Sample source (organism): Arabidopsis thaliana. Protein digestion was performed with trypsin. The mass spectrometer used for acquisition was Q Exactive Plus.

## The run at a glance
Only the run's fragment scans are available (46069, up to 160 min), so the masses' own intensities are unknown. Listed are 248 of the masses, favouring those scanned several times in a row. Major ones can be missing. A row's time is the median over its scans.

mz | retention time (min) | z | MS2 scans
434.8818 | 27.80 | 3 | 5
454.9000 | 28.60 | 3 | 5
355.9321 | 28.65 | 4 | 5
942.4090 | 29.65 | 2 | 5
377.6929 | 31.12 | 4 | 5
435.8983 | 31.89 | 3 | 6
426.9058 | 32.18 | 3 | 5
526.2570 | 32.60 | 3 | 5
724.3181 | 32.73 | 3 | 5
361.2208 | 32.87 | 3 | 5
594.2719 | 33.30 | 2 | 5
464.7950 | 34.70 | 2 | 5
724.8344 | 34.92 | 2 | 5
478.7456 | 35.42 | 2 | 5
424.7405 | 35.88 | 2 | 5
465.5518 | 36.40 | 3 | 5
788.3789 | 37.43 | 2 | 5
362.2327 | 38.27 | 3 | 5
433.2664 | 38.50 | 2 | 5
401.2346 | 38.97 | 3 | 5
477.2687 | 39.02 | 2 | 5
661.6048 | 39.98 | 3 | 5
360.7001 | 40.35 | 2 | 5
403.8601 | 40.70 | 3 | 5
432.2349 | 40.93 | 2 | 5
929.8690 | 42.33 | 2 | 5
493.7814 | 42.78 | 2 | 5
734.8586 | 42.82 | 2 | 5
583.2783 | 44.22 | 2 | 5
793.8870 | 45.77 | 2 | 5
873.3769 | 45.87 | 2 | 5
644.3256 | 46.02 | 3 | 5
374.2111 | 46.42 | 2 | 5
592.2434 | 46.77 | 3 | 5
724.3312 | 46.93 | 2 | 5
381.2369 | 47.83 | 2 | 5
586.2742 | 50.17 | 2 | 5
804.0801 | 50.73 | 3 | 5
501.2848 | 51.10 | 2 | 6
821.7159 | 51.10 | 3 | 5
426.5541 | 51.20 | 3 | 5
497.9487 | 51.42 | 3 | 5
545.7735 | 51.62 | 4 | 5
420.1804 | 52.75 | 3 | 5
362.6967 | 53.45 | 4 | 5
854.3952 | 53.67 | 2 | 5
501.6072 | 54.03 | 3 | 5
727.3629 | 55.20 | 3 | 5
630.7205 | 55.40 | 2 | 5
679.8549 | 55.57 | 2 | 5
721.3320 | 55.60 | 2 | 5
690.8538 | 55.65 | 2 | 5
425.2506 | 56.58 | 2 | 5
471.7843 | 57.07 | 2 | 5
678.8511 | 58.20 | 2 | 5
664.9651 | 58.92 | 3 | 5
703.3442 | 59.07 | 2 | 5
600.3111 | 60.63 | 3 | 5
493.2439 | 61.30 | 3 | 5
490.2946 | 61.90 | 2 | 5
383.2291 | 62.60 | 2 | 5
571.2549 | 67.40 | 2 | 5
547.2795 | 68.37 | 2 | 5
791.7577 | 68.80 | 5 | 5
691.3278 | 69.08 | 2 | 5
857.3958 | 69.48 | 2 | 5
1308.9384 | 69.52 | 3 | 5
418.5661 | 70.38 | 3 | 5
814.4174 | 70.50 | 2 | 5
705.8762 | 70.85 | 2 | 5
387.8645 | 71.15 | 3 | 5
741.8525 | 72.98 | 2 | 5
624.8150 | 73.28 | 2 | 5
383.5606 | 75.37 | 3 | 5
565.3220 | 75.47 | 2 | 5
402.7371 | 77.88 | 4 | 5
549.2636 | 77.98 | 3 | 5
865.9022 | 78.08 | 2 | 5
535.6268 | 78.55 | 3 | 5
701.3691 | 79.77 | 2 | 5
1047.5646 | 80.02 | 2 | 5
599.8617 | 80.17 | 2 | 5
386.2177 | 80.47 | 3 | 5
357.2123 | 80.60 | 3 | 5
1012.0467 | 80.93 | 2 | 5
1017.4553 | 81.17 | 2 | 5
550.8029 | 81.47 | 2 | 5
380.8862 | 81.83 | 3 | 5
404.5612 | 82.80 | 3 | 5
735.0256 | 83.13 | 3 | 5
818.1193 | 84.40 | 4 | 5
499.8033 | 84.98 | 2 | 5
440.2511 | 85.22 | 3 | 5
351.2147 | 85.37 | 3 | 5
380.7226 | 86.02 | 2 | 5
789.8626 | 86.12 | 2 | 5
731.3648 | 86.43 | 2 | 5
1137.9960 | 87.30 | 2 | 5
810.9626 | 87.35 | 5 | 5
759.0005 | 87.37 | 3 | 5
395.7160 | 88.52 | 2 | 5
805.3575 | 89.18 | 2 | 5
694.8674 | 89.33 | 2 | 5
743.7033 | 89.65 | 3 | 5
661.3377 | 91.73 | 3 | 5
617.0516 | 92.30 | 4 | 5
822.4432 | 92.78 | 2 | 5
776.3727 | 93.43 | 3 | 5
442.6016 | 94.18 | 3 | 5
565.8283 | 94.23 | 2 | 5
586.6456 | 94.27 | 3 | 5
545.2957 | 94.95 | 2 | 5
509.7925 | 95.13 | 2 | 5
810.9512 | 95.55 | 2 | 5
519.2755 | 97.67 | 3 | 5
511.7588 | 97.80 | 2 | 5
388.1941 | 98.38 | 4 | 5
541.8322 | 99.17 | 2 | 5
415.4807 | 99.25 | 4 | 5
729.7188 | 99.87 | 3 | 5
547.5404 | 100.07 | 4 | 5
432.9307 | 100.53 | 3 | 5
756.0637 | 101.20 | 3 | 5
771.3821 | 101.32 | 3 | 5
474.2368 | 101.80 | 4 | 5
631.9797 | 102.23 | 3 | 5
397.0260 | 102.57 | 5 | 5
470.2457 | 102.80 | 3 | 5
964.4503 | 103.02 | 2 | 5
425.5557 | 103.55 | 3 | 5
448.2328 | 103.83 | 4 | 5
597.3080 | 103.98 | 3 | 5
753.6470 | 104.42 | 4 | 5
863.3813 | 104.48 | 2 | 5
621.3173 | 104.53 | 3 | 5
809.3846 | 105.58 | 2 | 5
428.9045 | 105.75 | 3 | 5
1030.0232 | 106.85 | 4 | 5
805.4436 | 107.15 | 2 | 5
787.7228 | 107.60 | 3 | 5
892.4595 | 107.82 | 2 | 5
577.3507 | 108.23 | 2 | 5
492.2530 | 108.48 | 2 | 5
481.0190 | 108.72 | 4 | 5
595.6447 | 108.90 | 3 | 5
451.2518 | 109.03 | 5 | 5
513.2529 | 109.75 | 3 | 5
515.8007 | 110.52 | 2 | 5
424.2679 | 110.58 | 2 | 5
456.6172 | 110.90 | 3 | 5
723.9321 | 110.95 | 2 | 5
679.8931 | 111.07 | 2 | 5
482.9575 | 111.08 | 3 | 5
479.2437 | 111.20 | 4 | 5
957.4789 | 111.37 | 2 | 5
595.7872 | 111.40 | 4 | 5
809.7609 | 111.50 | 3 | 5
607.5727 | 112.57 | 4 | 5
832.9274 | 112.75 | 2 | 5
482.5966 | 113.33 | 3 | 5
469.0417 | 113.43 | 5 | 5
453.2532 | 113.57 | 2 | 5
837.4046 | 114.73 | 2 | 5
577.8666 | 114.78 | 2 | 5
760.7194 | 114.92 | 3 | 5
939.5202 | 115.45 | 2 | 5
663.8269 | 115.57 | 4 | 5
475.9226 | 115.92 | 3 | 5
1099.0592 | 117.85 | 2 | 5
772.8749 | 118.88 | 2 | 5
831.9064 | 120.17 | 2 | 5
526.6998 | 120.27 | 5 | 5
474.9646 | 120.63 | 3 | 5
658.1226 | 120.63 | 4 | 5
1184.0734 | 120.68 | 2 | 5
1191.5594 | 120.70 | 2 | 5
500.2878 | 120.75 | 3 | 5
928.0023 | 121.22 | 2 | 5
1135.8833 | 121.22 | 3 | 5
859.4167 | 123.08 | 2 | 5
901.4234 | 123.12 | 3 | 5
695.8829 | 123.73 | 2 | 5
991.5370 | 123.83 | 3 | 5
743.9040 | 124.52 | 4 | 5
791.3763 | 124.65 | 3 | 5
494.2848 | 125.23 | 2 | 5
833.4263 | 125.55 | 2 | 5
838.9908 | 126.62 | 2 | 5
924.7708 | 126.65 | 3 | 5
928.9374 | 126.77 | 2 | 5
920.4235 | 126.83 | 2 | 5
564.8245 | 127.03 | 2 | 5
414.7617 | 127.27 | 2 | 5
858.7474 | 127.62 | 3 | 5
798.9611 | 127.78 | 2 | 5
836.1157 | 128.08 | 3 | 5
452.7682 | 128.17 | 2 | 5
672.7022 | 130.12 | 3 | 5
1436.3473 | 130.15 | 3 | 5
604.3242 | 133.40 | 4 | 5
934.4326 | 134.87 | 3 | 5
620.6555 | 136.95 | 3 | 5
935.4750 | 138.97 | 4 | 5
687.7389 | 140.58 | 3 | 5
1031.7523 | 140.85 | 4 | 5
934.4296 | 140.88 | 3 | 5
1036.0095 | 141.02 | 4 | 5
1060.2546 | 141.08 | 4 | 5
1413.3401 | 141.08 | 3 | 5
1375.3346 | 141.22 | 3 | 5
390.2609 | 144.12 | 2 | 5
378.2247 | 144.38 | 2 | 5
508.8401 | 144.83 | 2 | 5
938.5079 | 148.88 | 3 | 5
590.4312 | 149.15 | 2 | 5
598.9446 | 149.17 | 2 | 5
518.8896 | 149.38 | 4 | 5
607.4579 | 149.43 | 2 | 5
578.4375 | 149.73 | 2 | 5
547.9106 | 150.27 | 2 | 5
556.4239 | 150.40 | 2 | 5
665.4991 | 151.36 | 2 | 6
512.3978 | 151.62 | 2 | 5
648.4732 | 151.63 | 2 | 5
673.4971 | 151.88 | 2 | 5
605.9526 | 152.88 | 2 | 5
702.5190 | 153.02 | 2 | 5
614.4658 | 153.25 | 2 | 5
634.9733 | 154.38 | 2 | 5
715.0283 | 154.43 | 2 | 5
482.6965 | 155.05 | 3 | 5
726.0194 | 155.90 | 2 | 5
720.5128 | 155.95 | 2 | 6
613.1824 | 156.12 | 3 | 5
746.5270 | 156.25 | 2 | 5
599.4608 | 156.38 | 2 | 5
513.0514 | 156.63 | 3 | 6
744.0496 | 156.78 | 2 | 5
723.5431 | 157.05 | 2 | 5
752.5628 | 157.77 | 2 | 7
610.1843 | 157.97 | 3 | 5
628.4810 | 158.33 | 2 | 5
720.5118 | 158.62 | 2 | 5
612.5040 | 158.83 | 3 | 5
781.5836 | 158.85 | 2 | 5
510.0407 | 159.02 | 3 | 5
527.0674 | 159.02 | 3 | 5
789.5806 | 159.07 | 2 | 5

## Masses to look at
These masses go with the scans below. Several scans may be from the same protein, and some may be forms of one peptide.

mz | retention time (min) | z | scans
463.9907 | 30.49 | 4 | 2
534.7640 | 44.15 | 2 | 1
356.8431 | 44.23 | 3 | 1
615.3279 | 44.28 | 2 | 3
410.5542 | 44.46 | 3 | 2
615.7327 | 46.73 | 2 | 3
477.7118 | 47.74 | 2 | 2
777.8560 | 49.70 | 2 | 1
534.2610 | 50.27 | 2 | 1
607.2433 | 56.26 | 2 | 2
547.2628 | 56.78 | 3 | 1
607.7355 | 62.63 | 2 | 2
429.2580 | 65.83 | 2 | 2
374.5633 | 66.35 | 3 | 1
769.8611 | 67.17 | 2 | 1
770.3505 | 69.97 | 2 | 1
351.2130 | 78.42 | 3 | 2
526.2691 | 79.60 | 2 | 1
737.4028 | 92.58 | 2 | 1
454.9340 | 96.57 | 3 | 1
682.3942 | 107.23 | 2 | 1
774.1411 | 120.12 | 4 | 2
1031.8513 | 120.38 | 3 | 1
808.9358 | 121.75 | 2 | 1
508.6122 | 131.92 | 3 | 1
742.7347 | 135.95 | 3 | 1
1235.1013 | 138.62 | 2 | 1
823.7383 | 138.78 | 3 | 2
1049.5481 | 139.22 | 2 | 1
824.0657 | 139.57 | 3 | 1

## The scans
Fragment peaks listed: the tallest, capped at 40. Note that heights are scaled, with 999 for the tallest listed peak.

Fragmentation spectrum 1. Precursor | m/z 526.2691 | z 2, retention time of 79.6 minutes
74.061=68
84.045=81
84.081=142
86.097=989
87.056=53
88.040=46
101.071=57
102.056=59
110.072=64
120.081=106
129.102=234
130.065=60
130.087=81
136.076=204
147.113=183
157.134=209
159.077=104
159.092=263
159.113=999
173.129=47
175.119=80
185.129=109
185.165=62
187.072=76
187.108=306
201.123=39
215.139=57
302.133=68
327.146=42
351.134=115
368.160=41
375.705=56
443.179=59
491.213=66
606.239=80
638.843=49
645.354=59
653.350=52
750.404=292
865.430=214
Rank 1: SVDPTEYIK (0.99)
From: Putative 1-phosphatidylinositol-3-phosphate 5-kinase FAB1D (FAB1D, Q9XID0)
Annotated peaks: {"y1 +K": 147.113, "y5": 653.350, "y6 +P": 750.404, "y6^2+": 375.705, "y7 +D": 865.430, "b2 +SV": 187.108, "b3 +D": 302.133, "y1-H2O": 129.102, "y1-NH3": 130.087, "a2": 159.113, "int(DPTE)": 443.179, "int(PTEY)": 491.213, "imm. T": 74.061, "imm. E-H2O": 84.045, "imm. K-NH3": 84.081, "imm. L/I": 86.097, "imm. D": 88.040, "imm. E": 102.056, "imm. Y": 136.076}

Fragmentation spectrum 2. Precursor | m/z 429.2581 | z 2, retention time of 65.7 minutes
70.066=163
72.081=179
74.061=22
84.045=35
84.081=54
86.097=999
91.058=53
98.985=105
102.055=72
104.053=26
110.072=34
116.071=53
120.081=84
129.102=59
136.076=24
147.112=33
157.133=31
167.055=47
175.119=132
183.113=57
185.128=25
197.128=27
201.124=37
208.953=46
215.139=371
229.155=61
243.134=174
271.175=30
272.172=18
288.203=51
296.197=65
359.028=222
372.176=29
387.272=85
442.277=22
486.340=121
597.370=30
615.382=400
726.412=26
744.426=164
Rank 1: LEEVVLR (0.98)
From: Putative RING-type E3 ubiquitin transferase C3H69 (At3g63550, E0X9N4) (or a close relative)
Annotated peaks: {"y1 +R": 175.119, "y2 +L": 288.203, "y3 +V": 387.272, "y4 +V": 486.340, "y5 +E": 615.382, "y6 +E": 744.426, "b2 +LE": 243.134, "b3 +E": 372.176, "y2-NH3": 271.175, "y5-H2O": 597.370, "y6-H2O": 726.412, "a2": 215.139, "imm. V": 72.081, "imm. E-H2O": 84.045, "imm. L/I": 86.097, "imm. E": 102.055}

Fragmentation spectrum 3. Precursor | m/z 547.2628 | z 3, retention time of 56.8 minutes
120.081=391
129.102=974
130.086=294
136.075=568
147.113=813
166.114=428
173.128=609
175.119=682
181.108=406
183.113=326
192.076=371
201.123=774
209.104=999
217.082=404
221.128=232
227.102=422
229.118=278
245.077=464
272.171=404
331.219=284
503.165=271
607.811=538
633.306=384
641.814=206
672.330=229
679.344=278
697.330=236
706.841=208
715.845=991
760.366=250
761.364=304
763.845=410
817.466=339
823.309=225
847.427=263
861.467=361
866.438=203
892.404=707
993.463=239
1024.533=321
Rank 1: IDEEEYDQKETIK (0.99)
From: AT3g49800/T16K5_150 (T16K5.150, Q9M2X8)
Annotated peaks: {"y1 +K": 147.113, "y7": 861.467, "y8 +Y": 1024.533, "y10^2+ +EE": 641.814, "y12^2+ +DE": 763.845, "b2 +ID": 229.118, "y1-H2O": 129.102, "y1-NH3": 130.086, "y11-H2O^2+": 697.330, "a2": 201.123, "int(DEEE)": 503.165, "imm. Y": 136.075}

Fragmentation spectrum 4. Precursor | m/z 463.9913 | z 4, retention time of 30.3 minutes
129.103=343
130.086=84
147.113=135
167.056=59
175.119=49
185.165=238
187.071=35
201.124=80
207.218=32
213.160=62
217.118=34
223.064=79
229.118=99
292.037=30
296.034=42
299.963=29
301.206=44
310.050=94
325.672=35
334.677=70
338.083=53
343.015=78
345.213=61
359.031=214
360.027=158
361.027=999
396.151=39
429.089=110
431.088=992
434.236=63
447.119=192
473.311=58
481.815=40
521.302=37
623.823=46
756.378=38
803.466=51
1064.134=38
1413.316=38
Rank 1: IVEEHNAAGESDKKPTK (0.90)
From: Putative 1-phosphatidylinositol-3-phosphate 5-kinase FAB1D (FAB1D, Q9XID0)
Annotated peaks: {"y1 +K": 147.113, "y3 +PT": 345.213, "y4 +K": 473.311, "y5^2+ +K": 301.206, "y7 +SD": 803.466, "y14^2+": 756.378, "b2 +IV": 213.160, "y1-H2O": 129.103, "y1-NH3": 130.086, "a2": 185.165}

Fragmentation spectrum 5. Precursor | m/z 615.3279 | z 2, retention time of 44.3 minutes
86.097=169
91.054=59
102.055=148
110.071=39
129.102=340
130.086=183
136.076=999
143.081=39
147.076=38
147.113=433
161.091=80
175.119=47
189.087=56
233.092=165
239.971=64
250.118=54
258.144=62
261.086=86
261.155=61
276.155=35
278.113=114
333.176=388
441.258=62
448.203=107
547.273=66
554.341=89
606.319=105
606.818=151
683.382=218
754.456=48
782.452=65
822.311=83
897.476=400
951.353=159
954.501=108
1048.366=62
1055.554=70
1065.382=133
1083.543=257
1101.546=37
Rank 1: RGQVLEVDGEK (0.99)
From: V-type proton ATPase subunit B3 (VHA-B3, Q8W4E2) (or a close relative)
Annotated peaks: {"y1 +K": 147.113, "y2 +E": 276.155, "y3 +G": 333.176, "y4 +D": 448.203, "y5 +V": 547.273, "b4": 441.258, "b5 +L": 554.341, "b6 +E": 683.382, "b7 +V": 782.452, "b8 +D": 897.476, "b9 +G": 954.501, "b10 +E": 1083.543, "y1-H2O": 129.102, "y1-NH3": 130.086, "y2-H2O": 258.144, "a7": 754.456, "a10": 1055.554, "parent-H2O^2+": 606.319, "parent-NH3^2+": 606.818, "imm. L/I": 86.097, "imm. E": 102.055}

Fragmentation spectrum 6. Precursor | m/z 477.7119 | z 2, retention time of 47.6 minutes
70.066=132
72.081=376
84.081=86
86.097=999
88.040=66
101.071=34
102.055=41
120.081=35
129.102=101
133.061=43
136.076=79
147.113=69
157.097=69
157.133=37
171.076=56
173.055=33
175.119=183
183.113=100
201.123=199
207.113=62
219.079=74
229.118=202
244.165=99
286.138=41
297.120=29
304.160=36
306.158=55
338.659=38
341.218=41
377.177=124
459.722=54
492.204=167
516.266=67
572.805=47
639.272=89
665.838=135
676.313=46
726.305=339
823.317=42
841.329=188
Rank 1: LDSFDSDR (0.99)
From: AP-4 complex subunit mu (AP4M, Q9SB50)
Annotated peaks: {"y1 +R": 175.119, "y3 +SD": 377.177, "y4 +D": 492.204, "y5 +F": 639.272, "y6 +S": 726.305, "y7 +D": 841.329, "b2 +LD": 229.118, "y7-H2O": 823.317, "a2": 201.123, "imm. L/I": 86.097, "imm. D": 88.040, "imm. F": 120.081}

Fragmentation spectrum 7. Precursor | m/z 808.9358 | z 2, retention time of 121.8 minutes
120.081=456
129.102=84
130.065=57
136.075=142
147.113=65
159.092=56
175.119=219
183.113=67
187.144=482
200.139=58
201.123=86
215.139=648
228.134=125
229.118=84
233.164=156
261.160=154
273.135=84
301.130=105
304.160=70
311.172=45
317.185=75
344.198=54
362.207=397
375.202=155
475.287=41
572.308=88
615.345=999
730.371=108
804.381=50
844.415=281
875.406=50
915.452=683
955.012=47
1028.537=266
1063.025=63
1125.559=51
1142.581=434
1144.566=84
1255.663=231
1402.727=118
Rank 1: TLFLNLANDPTIER (0.99)
From: V-type proton ATPase subunit B3 (VHA-B3, Q8W4E2) (or a close relative)
Annotated peaks: {"y1 +R": 175.119, "y2 +E": 304.160, "y5 +PTI": 615.345, "y6 +D": 730.371, "y7 +N": 844.415, "y8 +A": 915.452, "y9 +L": 1028.537, "y10 +N": 1142.581, "y11 +L": 1255.663, "y12 +F": 1402.727, "b2 +TL": 215.139, "b3 +F": 362.207, "b4 +L": 475.287, "y10-NH3": 1125.559, "b3-H2O": 344.198, "b5-NH3": 572.308, "a2": 187.144, "int(LN-CO)": 200.139, "int(LN)": 228.134, "int(LF-CO)": 233.164, "int(LF)": 261.160, "int(FLN)": 375.202, "imm. F": 120.081}

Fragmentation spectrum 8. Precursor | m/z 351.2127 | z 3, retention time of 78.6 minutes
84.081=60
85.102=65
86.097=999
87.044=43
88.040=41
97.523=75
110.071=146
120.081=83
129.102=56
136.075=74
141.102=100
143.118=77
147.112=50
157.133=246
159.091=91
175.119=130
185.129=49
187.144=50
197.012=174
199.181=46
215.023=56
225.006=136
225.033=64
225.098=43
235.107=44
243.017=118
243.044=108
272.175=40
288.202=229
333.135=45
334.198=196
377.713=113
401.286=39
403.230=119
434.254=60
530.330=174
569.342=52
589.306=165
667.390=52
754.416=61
Rank 1: ALLSHELLR (0.99)
From: AT3g49800/T16K5_150 (T16K5.150, Q9M2X8)
Annotated peaks: {"y1 +R": 175.119, "y2 +L": 288.202, "y3 +L": 401.286, "y4 +E": 530.330, "y5 +H": 667.390, "y5^2+": 334.198, "y6 +S": 754.416, "y6^2+": 377.713, "y7^2+ +L": 434.254, "b2 +AL": 185.129, "a2": 157.133, "int(SH)": 225.098, "imm. L/I": 86.097, "imm. H": 110.071}

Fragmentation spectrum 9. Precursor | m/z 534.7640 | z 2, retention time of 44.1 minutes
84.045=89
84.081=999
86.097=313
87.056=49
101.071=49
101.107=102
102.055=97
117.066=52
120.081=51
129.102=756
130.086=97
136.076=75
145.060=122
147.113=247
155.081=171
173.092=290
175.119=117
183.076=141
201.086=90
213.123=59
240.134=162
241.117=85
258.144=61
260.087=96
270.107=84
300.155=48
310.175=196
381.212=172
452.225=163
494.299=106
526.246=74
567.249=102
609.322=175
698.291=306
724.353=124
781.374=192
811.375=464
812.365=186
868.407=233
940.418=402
Rank 1: KEIMDNYR (0.90)
From: Putative RING-type E3 ubiquitin transferase C3H69 (At3g63550, E0X9N4)
Annotated peaks: {"y1 +R": 175.119, "y3 +NY": 452.225, "y4 +D": 567.249, "y5 +M": 698.291, "y6 +I": 811.375, "y7 +E": 940.418, "b2 +KE": 258.144, "b2-H2O": 240.134, "b2-NH3": 241.117, "a1": 101.107, "parent-NH3^2+": 526.246, "imm. E-H2O": 84.045, "imm. K-NH3": 84.081, "imm. L/I": 86.097, "imm. N": 87.056, "imm. E": 102.055, "imm. Y": 136.076}

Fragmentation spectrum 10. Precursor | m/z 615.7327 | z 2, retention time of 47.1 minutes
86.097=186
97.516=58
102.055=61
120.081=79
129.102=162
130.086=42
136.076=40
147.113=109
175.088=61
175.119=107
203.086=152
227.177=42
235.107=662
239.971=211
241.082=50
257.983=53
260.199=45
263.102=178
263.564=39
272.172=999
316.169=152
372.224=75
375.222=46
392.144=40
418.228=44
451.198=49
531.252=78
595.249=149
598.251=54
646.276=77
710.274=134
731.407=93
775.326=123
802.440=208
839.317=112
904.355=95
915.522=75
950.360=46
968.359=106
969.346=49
Rank 1: DFEEN(deam)GSM(ox)ER (0.99)
From: V-type proton ATPase subunit B3 (VHA-B3, Q8W4E2) (or a close relative)
Annotated peaks: {"y1 +R": 175.119, "y3 +M(ox)E": 451.198, "y5 +GS": 595.249, "y6 +N(deam)": 710.274, "y7 +E": 839.317, "y8 +E": 968.359, "b2 +DF": 263.102, "b3 +E": 392.144, "y5-CH4SO": 531.252, "y6-CH4SO": 646.276, "a2": 235.107, "imm. E": 102.055, "imm. F": 120.081}

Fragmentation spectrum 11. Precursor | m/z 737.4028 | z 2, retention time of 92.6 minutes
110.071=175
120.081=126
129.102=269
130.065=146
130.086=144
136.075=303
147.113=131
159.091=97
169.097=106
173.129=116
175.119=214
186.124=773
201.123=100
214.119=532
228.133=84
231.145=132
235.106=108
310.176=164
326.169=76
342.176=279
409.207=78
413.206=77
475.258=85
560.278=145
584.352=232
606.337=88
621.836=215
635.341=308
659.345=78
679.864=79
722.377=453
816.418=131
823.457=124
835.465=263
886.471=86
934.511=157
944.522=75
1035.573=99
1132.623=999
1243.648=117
Rank 1: NVQPTVISPIDYK (0.99)
From: Putative 1-phosphatidylinositol-3-phosphate 5-kinase FAB1D (FAB1D, Q9XID0)
Annotated peaks: {"y1 +K": 147.113, "y2 +Y": 310.176, "y5 +PID": 635.341, "y6 +S": 722.377, "y7 +I": 835.465, "y9 +TV": 1035.573, "y10 +P": 1132.623, "b2 +NV": 214.119, "b3 +Q": 342.176, "y1-H2O": 129.102, "y1-NH3": 130.086, "y11-NH3": 1243.648, "y11-H2O^2+": 621.836, "a2": 186.124, "int(TV-CO)": 173.129, "int(TV)": 201.123, "int(VQ)": 228.133, "int(PID)": 326.169, "int(SPID)": 413.206, "imm. Y": 136.075}

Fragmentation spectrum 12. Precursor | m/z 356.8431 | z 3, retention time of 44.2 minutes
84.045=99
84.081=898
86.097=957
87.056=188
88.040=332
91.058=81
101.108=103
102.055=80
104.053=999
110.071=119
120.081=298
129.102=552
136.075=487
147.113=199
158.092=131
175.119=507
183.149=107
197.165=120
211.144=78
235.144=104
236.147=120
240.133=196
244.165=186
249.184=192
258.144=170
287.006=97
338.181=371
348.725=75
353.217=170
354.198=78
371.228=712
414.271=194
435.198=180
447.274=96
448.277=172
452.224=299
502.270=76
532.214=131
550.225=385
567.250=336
Same neutral mass as scan 9, in a different charge state and at about the same time. Recurring here: that scan's b2, y1, y3 and y4.
Rank 1: KEIMDNYR (0.99)
From: Putative RING-type E3 ubiquitin transferase C3H69 (At3g63550, E0X9N4)
Annotated peaks: {"y1 +R": 175.119, "y2 +Y": 338.181, "y3 +N": 452.224, "y4 +D": 567.250, "b2 +KE": 258.144, "b3 +I": 371.228, "b4 +M": 502.270, "y1-NH3": 158.092, "y3-NH3": 435.198, "y4-NH3": 550.225, "b2-H2O": 240.133, "b3-H2O": 353.217, "b3-NH3": 354.198, "a1": 101.108, "imm. E-H2O": 84.045, "imm. K-NH3": 84.081, "imm. L/I": 86.097, "imm. N": 87.056, "imm. D": 88.040, "imm. E": 102.055, "imm. M": 104.053, "imm. Y": 136.075}

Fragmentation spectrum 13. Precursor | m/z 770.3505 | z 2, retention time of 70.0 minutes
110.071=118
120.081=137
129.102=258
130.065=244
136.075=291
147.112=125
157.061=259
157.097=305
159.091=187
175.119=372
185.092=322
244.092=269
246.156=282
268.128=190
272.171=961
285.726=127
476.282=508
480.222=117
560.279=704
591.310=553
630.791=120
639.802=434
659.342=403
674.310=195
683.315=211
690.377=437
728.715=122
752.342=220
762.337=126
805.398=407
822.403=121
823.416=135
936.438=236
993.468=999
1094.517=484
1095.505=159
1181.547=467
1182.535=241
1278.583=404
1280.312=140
Rank 1: SSSPSTGMDVN(deam)STLR (0.99)
From: Putative RING-type E3 ubiquitin transferase C3H69 (At3g63550, E0X9N4)
Annotated peaks: {"y1 +R": 175.119, "y4 +STL": 476.282, "y5 +N(deam)": 591.310, "y6 +V": 690.377, "y7 +D": 805.398, "y8 +M": 936.438, "y9 +G": 993.468, "y10 +T": 1094.517, "y11 +S": 1181.547, "y12 +P": 1278.583, "y12^2+": 639.802, "y13^2+ +S": 683.315, "y12-H2O^2+": 630.791, "y13-H2O^2+": 674.310, "b2-H2O": 157.061, "b3-H2O": 244.092, "int(SP-CO)": 157.097, "int(SP)": 185.092}

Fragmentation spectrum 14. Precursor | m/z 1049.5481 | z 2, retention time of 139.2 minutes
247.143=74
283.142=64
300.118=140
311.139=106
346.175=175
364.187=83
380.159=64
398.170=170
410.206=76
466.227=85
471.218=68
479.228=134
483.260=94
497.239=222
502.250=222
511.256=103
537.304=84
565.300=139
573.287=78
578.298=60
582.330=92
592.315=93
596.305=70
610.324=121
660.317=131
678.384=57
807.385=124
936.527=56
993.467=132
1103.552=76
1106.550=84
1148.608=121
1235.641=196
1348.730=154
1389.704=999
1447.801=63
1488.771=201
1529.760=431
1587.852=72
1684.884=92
Rank 1: LSYFVVPSVIWFSAPEEK (0.99)
From: Putative RING-type E3 ubiquitin transferase C3H69 (At3g63550, E0X9N4)
Annotated peaks: {"y4": 502.250, "y5 +A": 573.287, "y6 +S": 660.317, "y7 +F": 807.385, "y8 +W": 993.467, "y9 +I": 1106.550, "y12 +PSV": 1389.704, "y13 +V": 1488.771, "y14 +V": 1587.852, "b3 +LSY": 364.187, "b4 +F": 511.256, "b5 +V": 610.324, "b3-H2O": 346.175, "b5-H2O": 592.315, "a4": 483.260, "a5": 582.330, "int(FV)": 247.143, "int(YF-CO)": 283.142, "int(YF)": 311.139, "int(SYF-H2O)": 380.159, "int(SYF)": 398.170, "int(YFV)": 410.206, "int(SYFV)": 497.239}
Probably mixed in: ALPDGPVVISPDGLFPSLFR [z=2] - y8 936.527, y10 1148.608, y11 1235.641, y12 1348.730, y13 1447.801

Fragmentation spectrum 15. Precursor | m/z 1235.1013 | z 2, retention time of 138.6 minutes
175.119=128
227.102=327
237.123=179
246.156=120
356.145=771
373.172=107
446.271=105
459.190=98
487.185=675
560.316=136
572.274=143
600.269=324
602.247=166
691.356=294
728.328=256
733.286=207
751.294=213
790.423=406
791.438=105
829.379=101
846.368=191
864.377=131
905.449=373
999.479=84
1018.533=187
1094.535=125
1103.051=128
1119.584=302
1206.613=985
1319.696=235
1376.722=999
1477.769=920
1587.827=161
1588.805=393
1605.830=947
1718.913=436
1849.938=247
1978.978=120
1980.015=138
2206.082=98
Rank 1: TYPEEMIQTGISTIDVMNSIAR (0.99)
From: V-type proton ATPase subunit B3 (VHA-B3, Q8W4E2) (or a close relative)
Annotated peaks: {"y1 +R": 175.119, "y2 +A": 246.156, "y4 +SI": 446.271, "y5 +N": 560.316, "y6 +M": 691.356, "y7 +V": 790.423, "y8 +D": 905.449, "y9 +I": 1018.533, "y10 +T": 1119.584, "y11 +S": 1206.613, "y12 +I": 1319.696, "y13 +G": 1376.722, "y14 +T": 1477.769, "y15 +Q": 1605.830, "y16 +I": 1718.913, "y17 +M": 1849.938, "y18 +E": 1978.978, "y20^2+ +PE": 1103.051, "b6": 751.294, "b7 +I": 864.377, "y15-H2O": 1587.827, "y15-NH3": 1588.805, "y20-NH3^2+": 1094.535, "b5-H2O": 602.247, "b6-H2O": 733.286, "b7-H2O": 846.368, "a2": 237.123, "int(PE)": 227.102, "int(PEE)": 356.145, "int(PEEM)": 487.185, "int(PEEMI)": 600.269, "int(PEEMIQ)": 728.328}

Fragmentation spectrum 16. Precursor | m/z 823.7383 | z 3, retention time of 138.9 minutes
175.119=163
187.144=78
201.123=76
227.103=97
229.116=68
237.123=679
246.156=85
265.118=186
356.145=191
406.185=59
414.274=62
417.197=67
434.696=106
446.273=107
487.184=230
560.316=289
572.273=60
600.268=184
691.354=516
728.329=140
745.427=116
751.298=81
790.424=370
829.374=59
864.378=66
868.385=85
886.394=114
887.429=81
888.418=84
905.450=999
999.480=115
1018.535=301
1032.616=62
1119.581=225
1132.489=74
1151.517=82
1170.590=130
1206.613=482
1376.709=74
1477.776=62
Same neutral mass as scan 15, in a different charge state and at about the same time. The peaks in common include that scan's y6, y7, y8, y9, y10, y11, y13 and y14.
Rank 1: TYPEEMIQTGISTIDVMNSIAR (0.99)
From: V-type proton ATPase subunit B3 (VHA-B3, Q8W4E2) (or a close relative)
Annotated peaks: {"y1 +R": 175.119, "y2 +A": 246.156, "y4 +SI": 446.273, "y5 +N": 560.316, "y6 +M": 691.354, "y7 +V": 790.424, "y8 +D": 905.450, "y9 +I": 1018.535, "y10 +T": 1119.581, "y11 +S": 1206.613, "y13 +GI": 1376.709, "y14 +T": 1477.776, "b2 +TY": 265.118, "b6": 751.298, "b7 +I": 864.378, "y8-NH3": 888.418, "b10-H2O": 1132.489, "a2": 237.123, "int(IS)": 201.123, "int(PE)": 227.103, "int(ID)": 229.116, "int(PEE)": 356.145, "int(STID)": 417.197, "int(PEEM)": 487.184, "int(PEEMI)": 600.268, "int(PEEMIQ)": 728.329}

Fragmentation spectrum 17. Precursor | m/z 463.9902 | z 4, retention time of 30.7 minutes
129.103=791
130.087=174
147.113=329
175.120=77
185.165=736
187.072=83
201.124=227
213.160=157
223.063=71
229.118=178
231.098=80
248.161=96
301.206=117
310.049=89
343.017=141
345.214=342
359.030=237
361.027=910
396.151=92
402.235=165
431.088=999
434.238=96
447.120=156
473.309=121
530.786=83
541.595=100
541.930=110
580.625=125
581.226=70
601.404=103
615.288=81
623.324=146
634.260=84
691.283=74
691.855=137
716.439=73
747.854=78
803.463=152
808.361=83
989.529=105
The same precursor as scan 4 and at about the same time. Recurring here: scan 4's b2, y1, y3, y4, y5^2+ and y7.
Rank 1: IVEEHNAAGESDKKPTK (0.99)
From: Putative 1-phosphatidylinositol-3-phosphate 5-kinase FAB1D (FAB1D, Q9XID0)
Annotated peaks: {"y1 +K": 147.113, "y2 +T": 248.161, "y3 +P": 345.214, "y4 +K": 473.309, "y5 +K": 601.404, "y5^2+": 301.206, "y7 +SD": 803.463, "y7^2+": 402.235, "y9 +GE": 989.529, "y10^2+ +A": 530.786, "y12^2+ +NA": 623.324, "y13^2+ +H": 691.855, "y16^3+ +VEE": 580.625, "b2 +IV": 213.160, "y1-H2O": 129.103, "y1-NH3": 130.087, "a2": 185.165, "int(GE)": 187.072, "int(VE-CO)": 201.124, "int(VE)": 229.118, "int(EEH)": 396.151}

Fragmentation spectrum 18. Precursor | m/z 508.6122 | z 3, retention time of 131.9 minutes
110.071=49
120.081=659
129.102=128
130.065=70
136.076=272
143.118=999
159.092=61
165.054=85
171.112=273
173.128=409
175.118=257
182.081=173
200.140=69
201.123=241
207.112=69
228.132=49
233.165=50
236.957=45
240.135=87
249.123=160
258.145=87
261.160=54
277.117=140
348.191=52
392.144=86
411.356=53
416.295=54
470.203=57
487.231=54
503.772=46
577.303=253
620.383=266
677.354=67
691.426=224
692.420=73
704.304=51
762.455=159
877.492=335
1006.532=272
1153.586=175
Rank 1: GISLFEDAAGFLKR (0.99)
From: Putative 1-phosphatidylinositol-3-phosphate 5-kinase FAB1D (FAB1D, Q9XID0)
Annotated peaks: {"y1 +R": 175.118, "y3 +LK": 416.295, "y5 +GF": 620.383, "y6 +A": 691.426, "y7 +A": 762.455, "y8 +D": 877.492, "y9 +E": 1006.532, "y9^2+": 503.772, "y10 +F": 1153.586, "y10^2+": 577.303, "y12^2+ +SL": 677.354, "b2 +GI": 171.112, "b3 +S": 258.145, "y3-NH3^2+": 200.140, "b3-H2O": 240.135, "a2": 143.118, "int(IS-CO)": 173.128, "int(IS)": 201.123, "int(LF-CO)": 233.165, "int(FE-CO)": 249.123, "int(LF)": 261.160, "int(FE)": 277.117, "int(SLF)": 348.191, "int(FED)": 392.144, "imm. F": 120.081}

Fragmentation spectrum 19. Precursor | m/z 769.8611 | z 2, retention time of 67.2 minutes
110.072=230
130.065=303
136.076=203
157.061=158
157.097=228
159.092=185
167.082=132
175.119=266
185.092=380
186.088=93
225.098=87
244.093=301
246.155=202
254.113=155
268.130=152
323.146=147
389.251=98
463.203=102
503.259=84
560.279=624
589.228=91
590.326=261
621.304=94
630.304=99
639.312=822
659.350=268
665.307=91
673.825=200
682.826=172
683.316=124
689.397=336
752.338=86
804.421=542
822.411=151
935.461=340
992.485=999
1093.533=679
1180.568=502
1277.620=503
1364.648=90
Compared with scan 13, this peptide measures about 0.98 Da lighter. Recurring here: that scan's y1. Moved by the same mass: scan 13's y5 to 590.326, y6 to 689.397, y7 to 804.421, y8 to 935.461, y9 to 992.485.
Rank 1: SSSPSTGMDVNSTLR (0.99)
From: Putative RING-type E3 ubiquitin transferase C3H69 (At3g63550, E0X9N4)
Annotated peaks: {"y1 +R": 175.119, "y3 +TL": 389.251, "y5 +NS": 590.326, "y6 +V": 689.397, "y7 +D": 804.421, "y8 +M": 935.461, "y9 +G": 992.485, "y10 +T": 1093.533, "y11 +S": 1180.568, "y12 +P": 1277.620, "y12^2+": 639.312, "y13 +S": 1364.648, "y13^2+": 682.826, "y12-H2O^2+": 630.304, "y13-H2O^2+": 673.825, "b2-H2O": 157.061, "b3-H2O": 244.093, "int(SP-CO)": 157.097, "int(SP-H2O)": 167.082, "int(SP)": 185.092, "int(PSTGMD)": 589.228}

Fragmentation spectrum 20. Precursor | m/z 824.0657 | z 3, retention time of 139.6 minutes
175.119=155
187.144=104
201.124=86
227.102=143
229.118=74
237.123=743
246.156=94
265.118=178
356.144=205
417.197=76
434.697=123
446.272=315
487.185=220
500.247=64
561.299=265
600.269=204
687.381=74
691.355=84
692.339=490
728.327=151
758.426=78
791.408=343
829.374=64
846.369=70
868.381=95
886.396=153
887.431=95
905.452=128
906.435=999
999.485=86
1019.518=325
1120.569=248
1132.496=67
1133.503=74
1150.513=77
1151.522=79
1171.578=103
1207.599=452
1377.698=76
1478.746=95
Relative to scan 16, this peptide measures about 0.98 Da heavier. The peaks in common include scan 16's b2, y1, y2 and y4. Shifted by that mass: scan 16's y5 to 561.299, y6 to 692.339, y7 to 791.408, y8 to 906.435, y9 to 1019.518.
Rank 1: TYPEEMIQTGISTIDVMN(deam)SIAR (0.99)
From: V-type proton ATPase subunit B3 (VHA-B3, Q8W4E2) (or a close relative)
Annotated peaks: {"y1 +R": 175.119, "y2 +A": 246.156, "y4 +SI": 446.272, "y5 +N(deam)": 561.299, "y6 +M": 692.339, "y7 +V": 791.408, "y8 +D": 906.435, "y9 +I": 1019.518, "y10 +T": 1120.569, "y11 +S": 1207.599, "y13 +GI": 1377.698, "y14 +T": 1478.746, "b2 +TY": 265.118, "b10": 1150.513, "b7-H2O": 846.369, "b10-H2O": 1132.496, "a2": 237.123, "int(IS)": 201.124, "int(PE)": 227.102, "int(ID)": 229.118, "int(PEE)": 356.144, "int(STID)": 417.197, "int(PEEM)": 487.185, "int(PEEMI)": 600.269, "int(PEEMIQ)": 728.327, "b10-H2O M+1": 1133.503, "b10 M+1": 1151.522}

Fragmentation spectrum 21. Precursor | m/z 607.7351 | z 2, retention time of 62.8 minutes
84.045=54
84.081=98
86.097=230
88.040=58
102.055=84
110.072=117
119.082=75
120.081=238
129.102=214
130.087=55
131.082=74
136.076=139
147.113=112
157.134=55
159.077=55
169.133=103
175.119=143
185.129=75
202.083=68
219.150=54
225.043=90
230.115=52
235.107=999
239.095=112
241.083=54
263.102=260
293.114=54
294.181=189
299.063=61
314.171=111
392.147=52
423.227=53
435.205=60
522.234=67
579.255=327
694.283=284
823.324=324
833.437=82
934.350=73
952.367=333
Against scan 10, the neutral mass is about 16.00 Da lighter. The peaks in common include that scan's b2, b3 and y1. Shifted by that mass: scan 10's y3 to 435.205, y5 to 579.255, y6 to 694.283, y7 to 823.324, y8 to 952.367.
Rank 1: DFEEN(deam)GSMER (0.99)
From: V-type proton ATPase subunit B3 (VHA-B3, Q8W4E2) (or a close relative)
Annotated peaks: {"y1 +R": 175.119, "y3 +ME": 435.205, "y4 +S": 522.234, "y5 +G": 579.255, "y6 +N(deam)": 694.283, "y7 +E": 823.324, "y8 +E": 952.367, "b2 +DF": 263.102, "b3 +E": 392.147, "y8-H2O": 934.350, "a1": 88.040, "a2": 235.107, "imm. E-H2O": 84.045, "imm. E": 102.055, "imm. F": 120.081}

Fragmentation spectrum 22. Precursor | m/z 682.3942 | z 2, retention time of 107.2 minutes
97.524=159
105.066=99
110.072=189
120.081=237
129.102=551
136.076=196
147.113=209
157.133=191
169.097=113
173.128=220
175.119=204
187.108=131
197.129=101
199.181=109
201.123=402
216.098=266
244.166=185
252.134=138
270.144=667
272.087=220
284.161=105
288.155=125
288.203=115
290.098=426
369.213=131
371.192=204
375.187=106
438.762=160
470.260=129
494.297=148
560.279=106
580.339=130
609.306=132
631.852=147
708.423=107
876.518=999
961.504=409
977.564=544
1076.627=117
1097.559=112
Rank 1: VSTVTPATISFLK (0.99)
From: Ubiquinone biosynthesis monooxygenase COQ6, mitochondrial (COQ6, A0A5S9XFA2)
Annotated peaks: {"y1 +K": 147.113, "y4 +SFL": 494.297, "y6 +TI": 708.423, "y8 +PA": 876.518, "y8^2+": 438.762, "y9 +T": 977.564, "y10 +V": 1076.627, "b2 +VS": 187.108, "b3 +T": 288.155, "y1-H2O": 129.102, "y11-H2O^2+": 580.339, "b2-H2O": 169.097, "b3-H2O": 270.144, "b4-H2O": 369.213, "b5-H2O": 470.260, "int(TV-CO)": 173.128, "int(TV)": 201.123, "int(TPAT)": 371.192, "imm. F": 120.081}

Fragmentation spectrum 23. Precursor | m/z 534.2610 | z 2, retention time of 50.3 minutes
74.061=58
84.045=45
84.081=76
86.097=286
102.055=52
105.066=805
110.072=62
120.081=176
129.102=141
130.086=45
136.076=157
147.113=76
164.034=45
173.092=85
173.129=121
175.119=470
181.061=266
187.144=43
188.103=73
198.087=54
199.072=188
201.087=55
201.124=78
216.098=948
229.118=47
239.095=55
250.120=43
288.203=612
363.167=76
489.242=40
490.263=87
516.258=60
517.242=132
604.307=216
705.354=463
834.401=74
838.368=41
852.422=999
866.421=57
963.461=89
Rank 1: SQFTNSDLR (0.99)
From: Putative 1-phosphatidylinositol-3-phosphate 5-kinase FAB1D (FAB1D, Q9XID0)
Annotated peaks: {"y1 +R": 175.119, "y2 +L": 288.203, "y4 +SD": 490.263, "y5 +N": 604.307, "y6 +T": 705.354, "y7 +F": 852.422, "b2 +SQ": 216.098, "b3 +F": 363.167, "y8-NH3": 963.461, "b2-H2O": 198.087, "b2-NH3": 199.072, "a2": 188.103, "int(DL-CO)": 201.124, "int(DL)": 229.118, "imm. T": 74.061, "imm. Q-NH3": 84.045, "imm. L/I": 86.097, "imm. F": 120.081}

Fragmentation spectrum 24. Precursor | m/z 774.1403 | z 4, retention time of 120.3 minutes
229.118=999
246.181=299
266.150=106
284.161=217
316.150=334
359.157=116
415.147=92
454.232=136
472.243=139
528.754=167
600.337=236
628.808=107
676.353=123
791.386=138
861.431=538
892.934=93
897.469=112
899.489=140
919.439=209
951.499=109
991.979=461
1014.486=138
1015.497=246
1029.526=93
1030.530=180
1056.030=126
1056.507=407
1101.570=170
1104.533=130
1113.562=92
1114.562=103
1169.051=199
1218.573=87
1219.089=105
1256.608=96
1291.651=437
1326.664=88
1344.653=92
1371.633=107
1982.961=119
Rank 1: DLSPVPSSSLKPTWNLDSLHQDSVDEVK (0.90)
From: Putative RING-type E3 ubiquitin transferase C3H69 (At3g63550, E0X9N4)
Annotated peaks: {"y2 +VK": 246.181, "y6": 676.353, "y7 +D": 791.386, "y8 +Q": 919.439, "y9 +H": 1056.507, "y9^2+": 528.754, "y11 +SL": 1256.608, "y11^2+": 628.808, "y12 +D": 1371.633, "y15^2+ +WNL": 892.934, "y17 +PT": 1982.961, "y17^2+": 991.979, "y18^2+ +K": 1056.030, "y23^2+": 1291.651, "y23^3+": 861.431, "b2 +DL": 229.118, "b3 +S": 316.150, "y4-H2O": 472.243, "int(SPV-H2O)": 266.150, "int(SPV)": 284.161, "int(PSSS)": 359.157, "int(PSSSLK)": 600.337}

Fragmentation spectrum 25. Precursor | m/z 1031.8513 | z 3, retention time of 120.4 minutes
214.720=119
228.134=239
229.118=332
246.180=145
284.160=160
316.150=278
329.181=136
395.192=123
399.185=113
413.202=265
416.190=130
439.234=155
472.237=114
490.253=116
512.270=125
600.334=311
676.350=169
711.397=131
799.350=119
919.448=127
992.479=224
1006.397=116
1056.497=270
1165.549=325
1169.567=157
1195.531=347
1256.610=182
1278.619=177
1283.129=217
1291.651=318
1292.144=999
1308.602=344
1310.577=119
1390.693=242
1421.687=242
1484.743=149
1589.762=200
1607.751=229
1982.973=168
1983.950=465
Same neutral mass as scan 24, at another charge and at about the same time. Recurring here: scan 24's b3, y2, y6, y8, y9, y11, y17 and y23^2+.
Rank 1: DLSPVPSSSLKPTWNLDSLHQDSVDEVK (0.90)
From: Putative RING-type E3 ubiquitin transferase C3H69 (At3g63550, E0X9N4)
Annotated peaks: {"y2 +VK": 246.180, "y4 +DE": 490.253, "y6 +SV": 676.350, "y8 +QD": 919.448, "y9 +H": 1056.497, "y10 +L": 1169.567, "y11 +S": 1256.610, "y13 +LD": 1484.743, "y17": 1982.973, "y23^2+": 1291.651, "b2 +DL": 229.118, "b3 +S": 316.150, "b4 +P": 413.202, "b5 +V": 512.270, "y4-H2O": 472.237, "y23-NH3^2+": 1283.129, "b4-H2O": 395.192, "int(SPV)": 284.160, "int(PSSSLK)": 600.334}

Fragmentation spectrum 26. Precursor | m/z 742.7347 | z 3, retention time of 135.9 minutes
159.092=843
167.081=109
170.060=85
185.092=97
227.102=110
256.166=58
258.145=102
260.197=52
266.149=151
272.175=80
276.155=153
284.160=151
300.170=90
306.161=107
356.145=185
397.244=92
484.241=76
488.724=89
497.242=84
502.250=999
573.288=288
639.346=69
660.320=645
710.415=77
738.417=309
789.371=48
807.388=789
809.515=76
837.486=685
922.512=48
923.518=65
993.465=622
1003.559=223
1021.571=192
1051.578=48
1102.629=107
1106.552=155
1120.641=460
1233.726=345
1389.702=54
Compared with scan 14, this peptide measures about 128.10 Da heavier. Recurring here: that scan's y4, y5, y6, y7, y8, y9 and y12. Moved by the same mass: that scan's b4 to 639.346 (b5 here), b5 to 738.417 (b6 here).
Rank 1: KLSYFVVPSVIWFSAPEEK (0.99)
From: Putative RING-type E3 ubiquitin transferase C3H69 (At3g63550, E0X9N4)
Annotated peaks: {"y2 +EK": 276.155, "y4 +PE": 502.250, "y5 +A": 573.288, "y6 +S": 660.320, "y7 +F": 807.388, "y8 +W": 993.465, "y8^2+": 497.242, "y9 +I": 1106.552, "y12 +PSV": 1389.702, "b5": 639.346, "b6 +V": 738.417, "b7 +V": 837.486, "b9 +PS": 1021.571, "b10 +V": 1120.641, "b11 +I": 1233.726, "y2-H2O": 258.145, "y4-H2O": 484.241, "y7-H2O": 789.371, "y8-NH3^2+": 488.724, "b9-H2O": 1003.559, "b10-H2O": 1102.629, "int(PS-H2O)": 167.081, "int(PS)": 185.092, "int(PE)": 227.102, "int(VPS-H2O)": 266.149, "int(IW-CO)": 272.175, "int(VPS)": 284.160, "int(IW)": 300.170, "int(PEE)": 356.145, "int(PSVI)": 397.244, "imm. W": 159.092}

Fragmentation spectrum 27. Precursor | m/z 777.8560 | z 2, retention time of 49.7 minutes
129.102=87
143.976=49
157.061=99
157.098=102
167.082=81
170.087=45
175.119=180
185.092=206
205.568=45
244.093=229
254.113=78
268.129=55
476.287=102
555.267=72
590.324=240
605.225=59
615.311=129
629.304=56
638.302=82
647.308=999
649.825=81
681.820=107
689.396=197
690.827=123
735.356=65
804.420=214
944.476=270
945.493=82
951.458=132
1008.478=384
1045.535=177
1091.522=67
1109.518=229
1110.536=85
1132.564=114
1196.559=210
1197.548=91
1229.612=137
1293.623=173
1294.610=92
Compared with scan 19, the neutral mass is about 15.99 Da heavier. The peaks in common include scan 19's y1, y5, y6 and y7. Shifted by that mass: scan 19's y8 to 951.458, y9 to 1008.478, y10 to 1109.518, y11 to 1196.559, y12 to 1293.623.
Rank 1: SSSPSTGM(ox)DVNSTLR (0.99)
From: Putative RING-type E3 ubiquitin transferase C3H69 (At3g63550, E0X9N4)
Annotated peaks: {"y1 +R": 175.119, "y4 +STL": 476.287, "y5 +N": 590.324, "y6 +V": 689.396, "y7 +D": 804.420, "y8 +M(ox)": 951.458, "y9 +G": 1008.478, "y10 +T": 1109.518, "y10^2+": 555.267, "y11 +S": 1196.559, "y12 +P": 1293.623, "y12^2+": 647.308, "y13^2+ +S": 690.827, "y9-CH4SO": 944.476, "y10-CH4SO": 1045.535, "y10-H2O": 1091.522, "y11-CH4SO": 1132.564, "y12-CH4SO": 1229.612, "y12-CH4SO^2+": 615.311, "y12-H2O^2+": 638.302, "y13-H2O^2+": 681.820, "b2-H2O": 157.061, "b3-H2O": 244.093, "int(SP-CO)": 157.098, "int(SP-H2O)": 167.082, "int(SP)": 185.092, "int(PSTGM(ox)D)": 605.225}

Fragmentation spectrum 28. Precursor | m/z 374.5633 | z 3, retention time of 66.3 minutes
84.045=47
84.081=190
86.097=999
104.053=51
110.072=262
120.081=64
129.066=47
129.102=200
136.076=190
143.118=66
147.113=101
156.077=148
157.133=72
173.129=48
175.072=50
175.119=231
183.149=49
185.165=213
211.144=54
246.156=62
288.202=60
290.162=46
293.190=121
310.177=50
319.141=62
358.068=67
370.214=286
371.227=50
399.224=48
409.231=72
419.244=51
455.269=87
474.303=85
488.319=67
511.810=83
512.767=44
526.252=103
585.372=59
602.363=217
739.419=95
Rank 1: VLGIHQVTVR (0.99)
From: Putative 1-phosphatidylinositol-3-phosphate 5-kinase FAB1D (FAB1D, Q9XID0)
Annotated peaks: {"y1 +R": 175.119, "y4 +VTV": 474.303, "y5 +Q": 602.363, "y6 +H": 739.419, "y6^2+": 370.214, "y8^2+ +GI": 455.269, "y9^2+ +L": 511.810, "a2": 185.165, "imm. Q-NH3": 84.045, "imm. L/I": 86.097, "imm. H": 110.072}

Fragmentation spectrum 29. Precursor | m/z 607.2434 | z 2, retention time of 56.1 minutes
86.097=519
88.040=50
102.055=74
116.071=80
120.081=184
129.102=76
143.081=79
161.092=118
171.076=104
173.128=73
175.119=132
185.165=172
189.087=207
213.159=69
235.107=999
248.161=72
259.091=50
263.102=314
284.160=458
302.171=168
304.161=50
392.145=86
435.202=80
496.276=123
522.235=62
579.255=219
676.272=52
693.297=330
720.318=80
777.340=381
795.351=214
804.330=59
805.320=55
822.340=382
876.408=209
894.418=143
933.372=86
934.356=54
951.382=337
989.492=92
Relative to scan 21, this peptide measures about 0.98 Da lighter. Shared peaks include scan 21's b2, b3, y1, y3, y4 and y5. Shifted by that mass: that scan's y6 to 693.297, y7 to 822.340, y8 to 951.382.
Rank 1: DFEENGSMER (0.99)
From: V-type proton ATPase subunit B3 (VHA-B3, Q8W4E2) (or a close relative)
Annotated peaks: {"y1 +R": 175.119, "y2 +E": 304.161, "y3 +M": 435.202, "y4 +S": 522.235, "y5 +G": 579.255, "y6 +N": 693.297, "y7 +E": 822.340, "y8 +E": 951.382, "b2 +DF": 263.102, "b3 +E": 392.145, "y6-NH3": 676.272, "y7-H2O": 804.330, "y7-NH3": 805.320, "y8-H2O": 933.372, "y8-NH3": 934.356, "a1": 88.040, "a2": 235.107, "int(EE)": 259.091, "imm. E": 102.055, "imm. F": 120.081}

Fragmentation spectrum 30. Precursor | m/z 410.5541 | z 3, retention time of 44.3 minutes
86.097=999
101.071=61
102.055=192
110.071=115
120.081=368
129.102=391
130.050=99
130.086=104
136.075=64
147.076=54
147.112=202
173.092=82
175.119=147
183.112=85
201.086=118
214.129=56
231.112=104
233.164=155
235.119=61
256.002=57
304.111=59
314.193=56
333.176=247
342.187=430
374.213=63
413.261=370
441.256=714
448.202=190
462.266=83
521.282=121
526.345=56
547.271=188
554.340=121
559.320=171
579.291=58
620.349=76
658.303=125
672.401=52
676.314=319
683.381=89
The same neutral mass as scan 5, at another charge and at about the same time. Shared peaks include that scan's b4, b5, b6, y1, y3, y4 and y5.
Rank 1: RGQVLEVDGEK (0.99)
From: V-type proton ATPase subunit B3 (VHA-B3, Q8W4E2) (or a close relative)
Annotated peaks: {"y1 +K": 147.112, "y3 +GE": 333.176, "y4 +D": 448.202, "y5 +V": 547.271, "y6 +E": 676.314, "b2 +RG": 214.129, "b3 +Q": 342.187, "b4 +V": 441.256, "b5 +L": 554.340, "b6 +E": 683.381, "y1-H2O": 129.102, "y1-NH3": 130.086, "y6-H2O": 658.303, "a3": 314.193, "a4": 413.261, "a5": 526.345, "imm. L/I": 86.097, "imm. Q": 101.071, "imm. E": 102.055}

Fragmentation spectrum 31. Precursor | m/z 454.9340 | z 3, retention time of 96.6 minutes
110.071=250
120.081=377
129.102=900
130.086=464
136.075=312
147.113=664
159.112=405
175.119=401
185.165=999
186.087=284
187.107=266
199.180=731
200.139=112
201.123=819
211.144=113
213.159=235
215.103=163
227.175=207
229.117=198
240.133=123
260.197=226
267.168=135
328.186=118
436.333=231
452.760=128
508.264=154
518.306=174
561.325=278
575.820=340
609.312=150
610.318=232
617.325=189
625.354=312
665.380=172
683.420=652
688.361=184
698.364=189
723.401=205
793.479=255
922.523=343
Rank 1: IVDIEKEYLLK (0.99)
From: Putative 1-phosphatidylinositol-3-phosphate 5-kinase FAB1D (FAB1D, Q9XID0)
Annotated peaks: {"y1 +K": 147.113, "y2 +L": 260.197, "y5 +EYL": 665.380, "y6 +K": 793.479, "y7 +E": 922.523, "y8^2+ +I": 518.306, "y9^2+ +D": 575.820, "y10^2+ +V": 625.354, "b2 +IV": 213.159, "b3 +D": 328.186, "y1-H2O": 129.102, "y1-NH3": 130.086, "y7-H2O^2+": 452.760, "a2": 185.165, "imm. Y": 136.075}

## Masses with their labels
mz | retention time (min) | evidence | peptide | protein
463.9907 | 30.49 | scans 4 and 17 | IVEEHNAAGESDKKPTK | FAB1D
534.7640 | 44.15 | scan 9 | KEIMDNYR | At3g63550
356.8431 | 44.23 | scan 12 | KEIMDNYR | At3g63550
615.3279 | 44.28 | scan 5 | RGQVLEVDGEK | VHA-B3 (or a close relative)
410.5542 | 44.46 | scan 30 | RGQVLEVDGEK | VHA-B3 (or a close relative)
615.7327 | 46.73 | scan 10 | DFEEN(deam)GSM(ox)ER | VHA-B3 (or a close relative)
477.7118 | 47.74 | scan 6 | LDSFDSDR | AP4M
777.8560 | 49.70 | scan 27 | SSSPSTGM(ox)DVNSTLR | At3g63550
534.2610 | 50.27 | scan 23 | SQFTNSDLR | FAB1D
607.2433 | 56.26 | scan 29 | DFEENGSMER | VHA-B3 (or a close relative)
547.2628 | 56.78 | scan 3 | IDEEEYDQKETIK | T16K5.150
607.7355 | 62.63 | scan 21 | DFEEN(deam)GSMER | VHA-B3 (or a close relative)
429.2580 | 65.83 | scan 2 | LEEVVLR | At3g63550 (or a close relative)
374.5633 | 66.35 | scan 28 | VLGIHQVTVR | FAB1D
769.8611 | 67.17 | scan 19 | SSSPSTGMDVNSTLR | At3g63550
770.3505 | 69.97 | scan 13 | SSSPSTGMDVN(deam)STLR | At3g63550
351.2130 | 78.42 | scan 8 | ALLSHELLR | T16K5.150
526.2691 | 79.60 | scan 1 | SVDPTEYIK | FAB1D
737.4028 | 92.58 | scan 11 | NVQPTVISPIDYK | FAB1D
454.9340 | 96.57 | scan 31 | IVDIEKEYLLK | FAB1D
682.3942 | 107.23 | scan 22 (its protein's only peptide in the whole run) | VSTVTPATISFLK | COQ6 (rests on one peptide)
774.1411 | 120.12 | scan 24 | DLSPVPSSSLKPTWNLDSLHQDSVDEVK | At3g63550
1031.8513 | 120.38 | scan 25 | DLSPVPSSSLKPTWNLDSLHQDSVDEVK | At3g63550
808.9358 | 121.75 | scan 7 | TLFLNLANDPTIER | VHA-B3 (or a close relative)
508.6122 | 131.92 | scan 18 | GISLFEDAAGFLKR | FAB1D
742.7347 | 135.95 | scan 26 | KLSYFVVPSVIWFSAPEEK | At3g63550
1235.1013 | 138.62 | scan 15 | TYPEEMIQTGISTIDVMNSIAR | VHA-B3 (or a close relative)
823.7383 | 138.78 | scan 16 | TYPEEMIQTGISTIDVMNSIAR | VHA-B3 (or a close relative)
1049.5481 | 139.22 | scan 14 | LSYFVVPSVIWFSAPEEK | At3g63550
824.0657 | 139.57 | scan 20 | TYPEEMIQTGISTIDVMN(deam)SIAR | VHA-B3 (or a close relative)

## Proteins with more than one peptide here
- Scans 1, 4, 11, 17, 18, 23, 28 and 31: 7 peptides of Putative 1-phosphatidylinositol-3-phosphate 5-kinase FAB1D (FAB1D, Q9XID0). These scans cover residues 204-212, 359-375, 802-815, 818-826, 1049-1059, 1274-1283 and 1420-1432 of its 1456 residues.
- Scans 2, 9, 12, 13, 14, 19, 24, 25, 26 and 27: 6 peptides of Putative RING-type E3 ubiquitin transferase C3H69 (At3g63550, E0X9N4). These scans cover residues 93-120, 236-250, 257-283 and 318-324 of its 350 residues. 1 of the peptides could also come from a close relative.
- Scans 3 and 8: 2 peptides of AT3g49800/T16K5_150 (T16K5.150, Q9M2X8). These scans cover residues 14-26 and 265-273 of its 428 residues.
- Scans 5, 7, 10, 15, 16, 20, 21, 29 and 30: 4 peptides of V-type proton ATPase subunit B3 (VHA-B3, Q8W4E2). These scans cover residues 55-65, 136-157, 224-233 and 235-248 of its 487 residues. Each could also come from a close relative.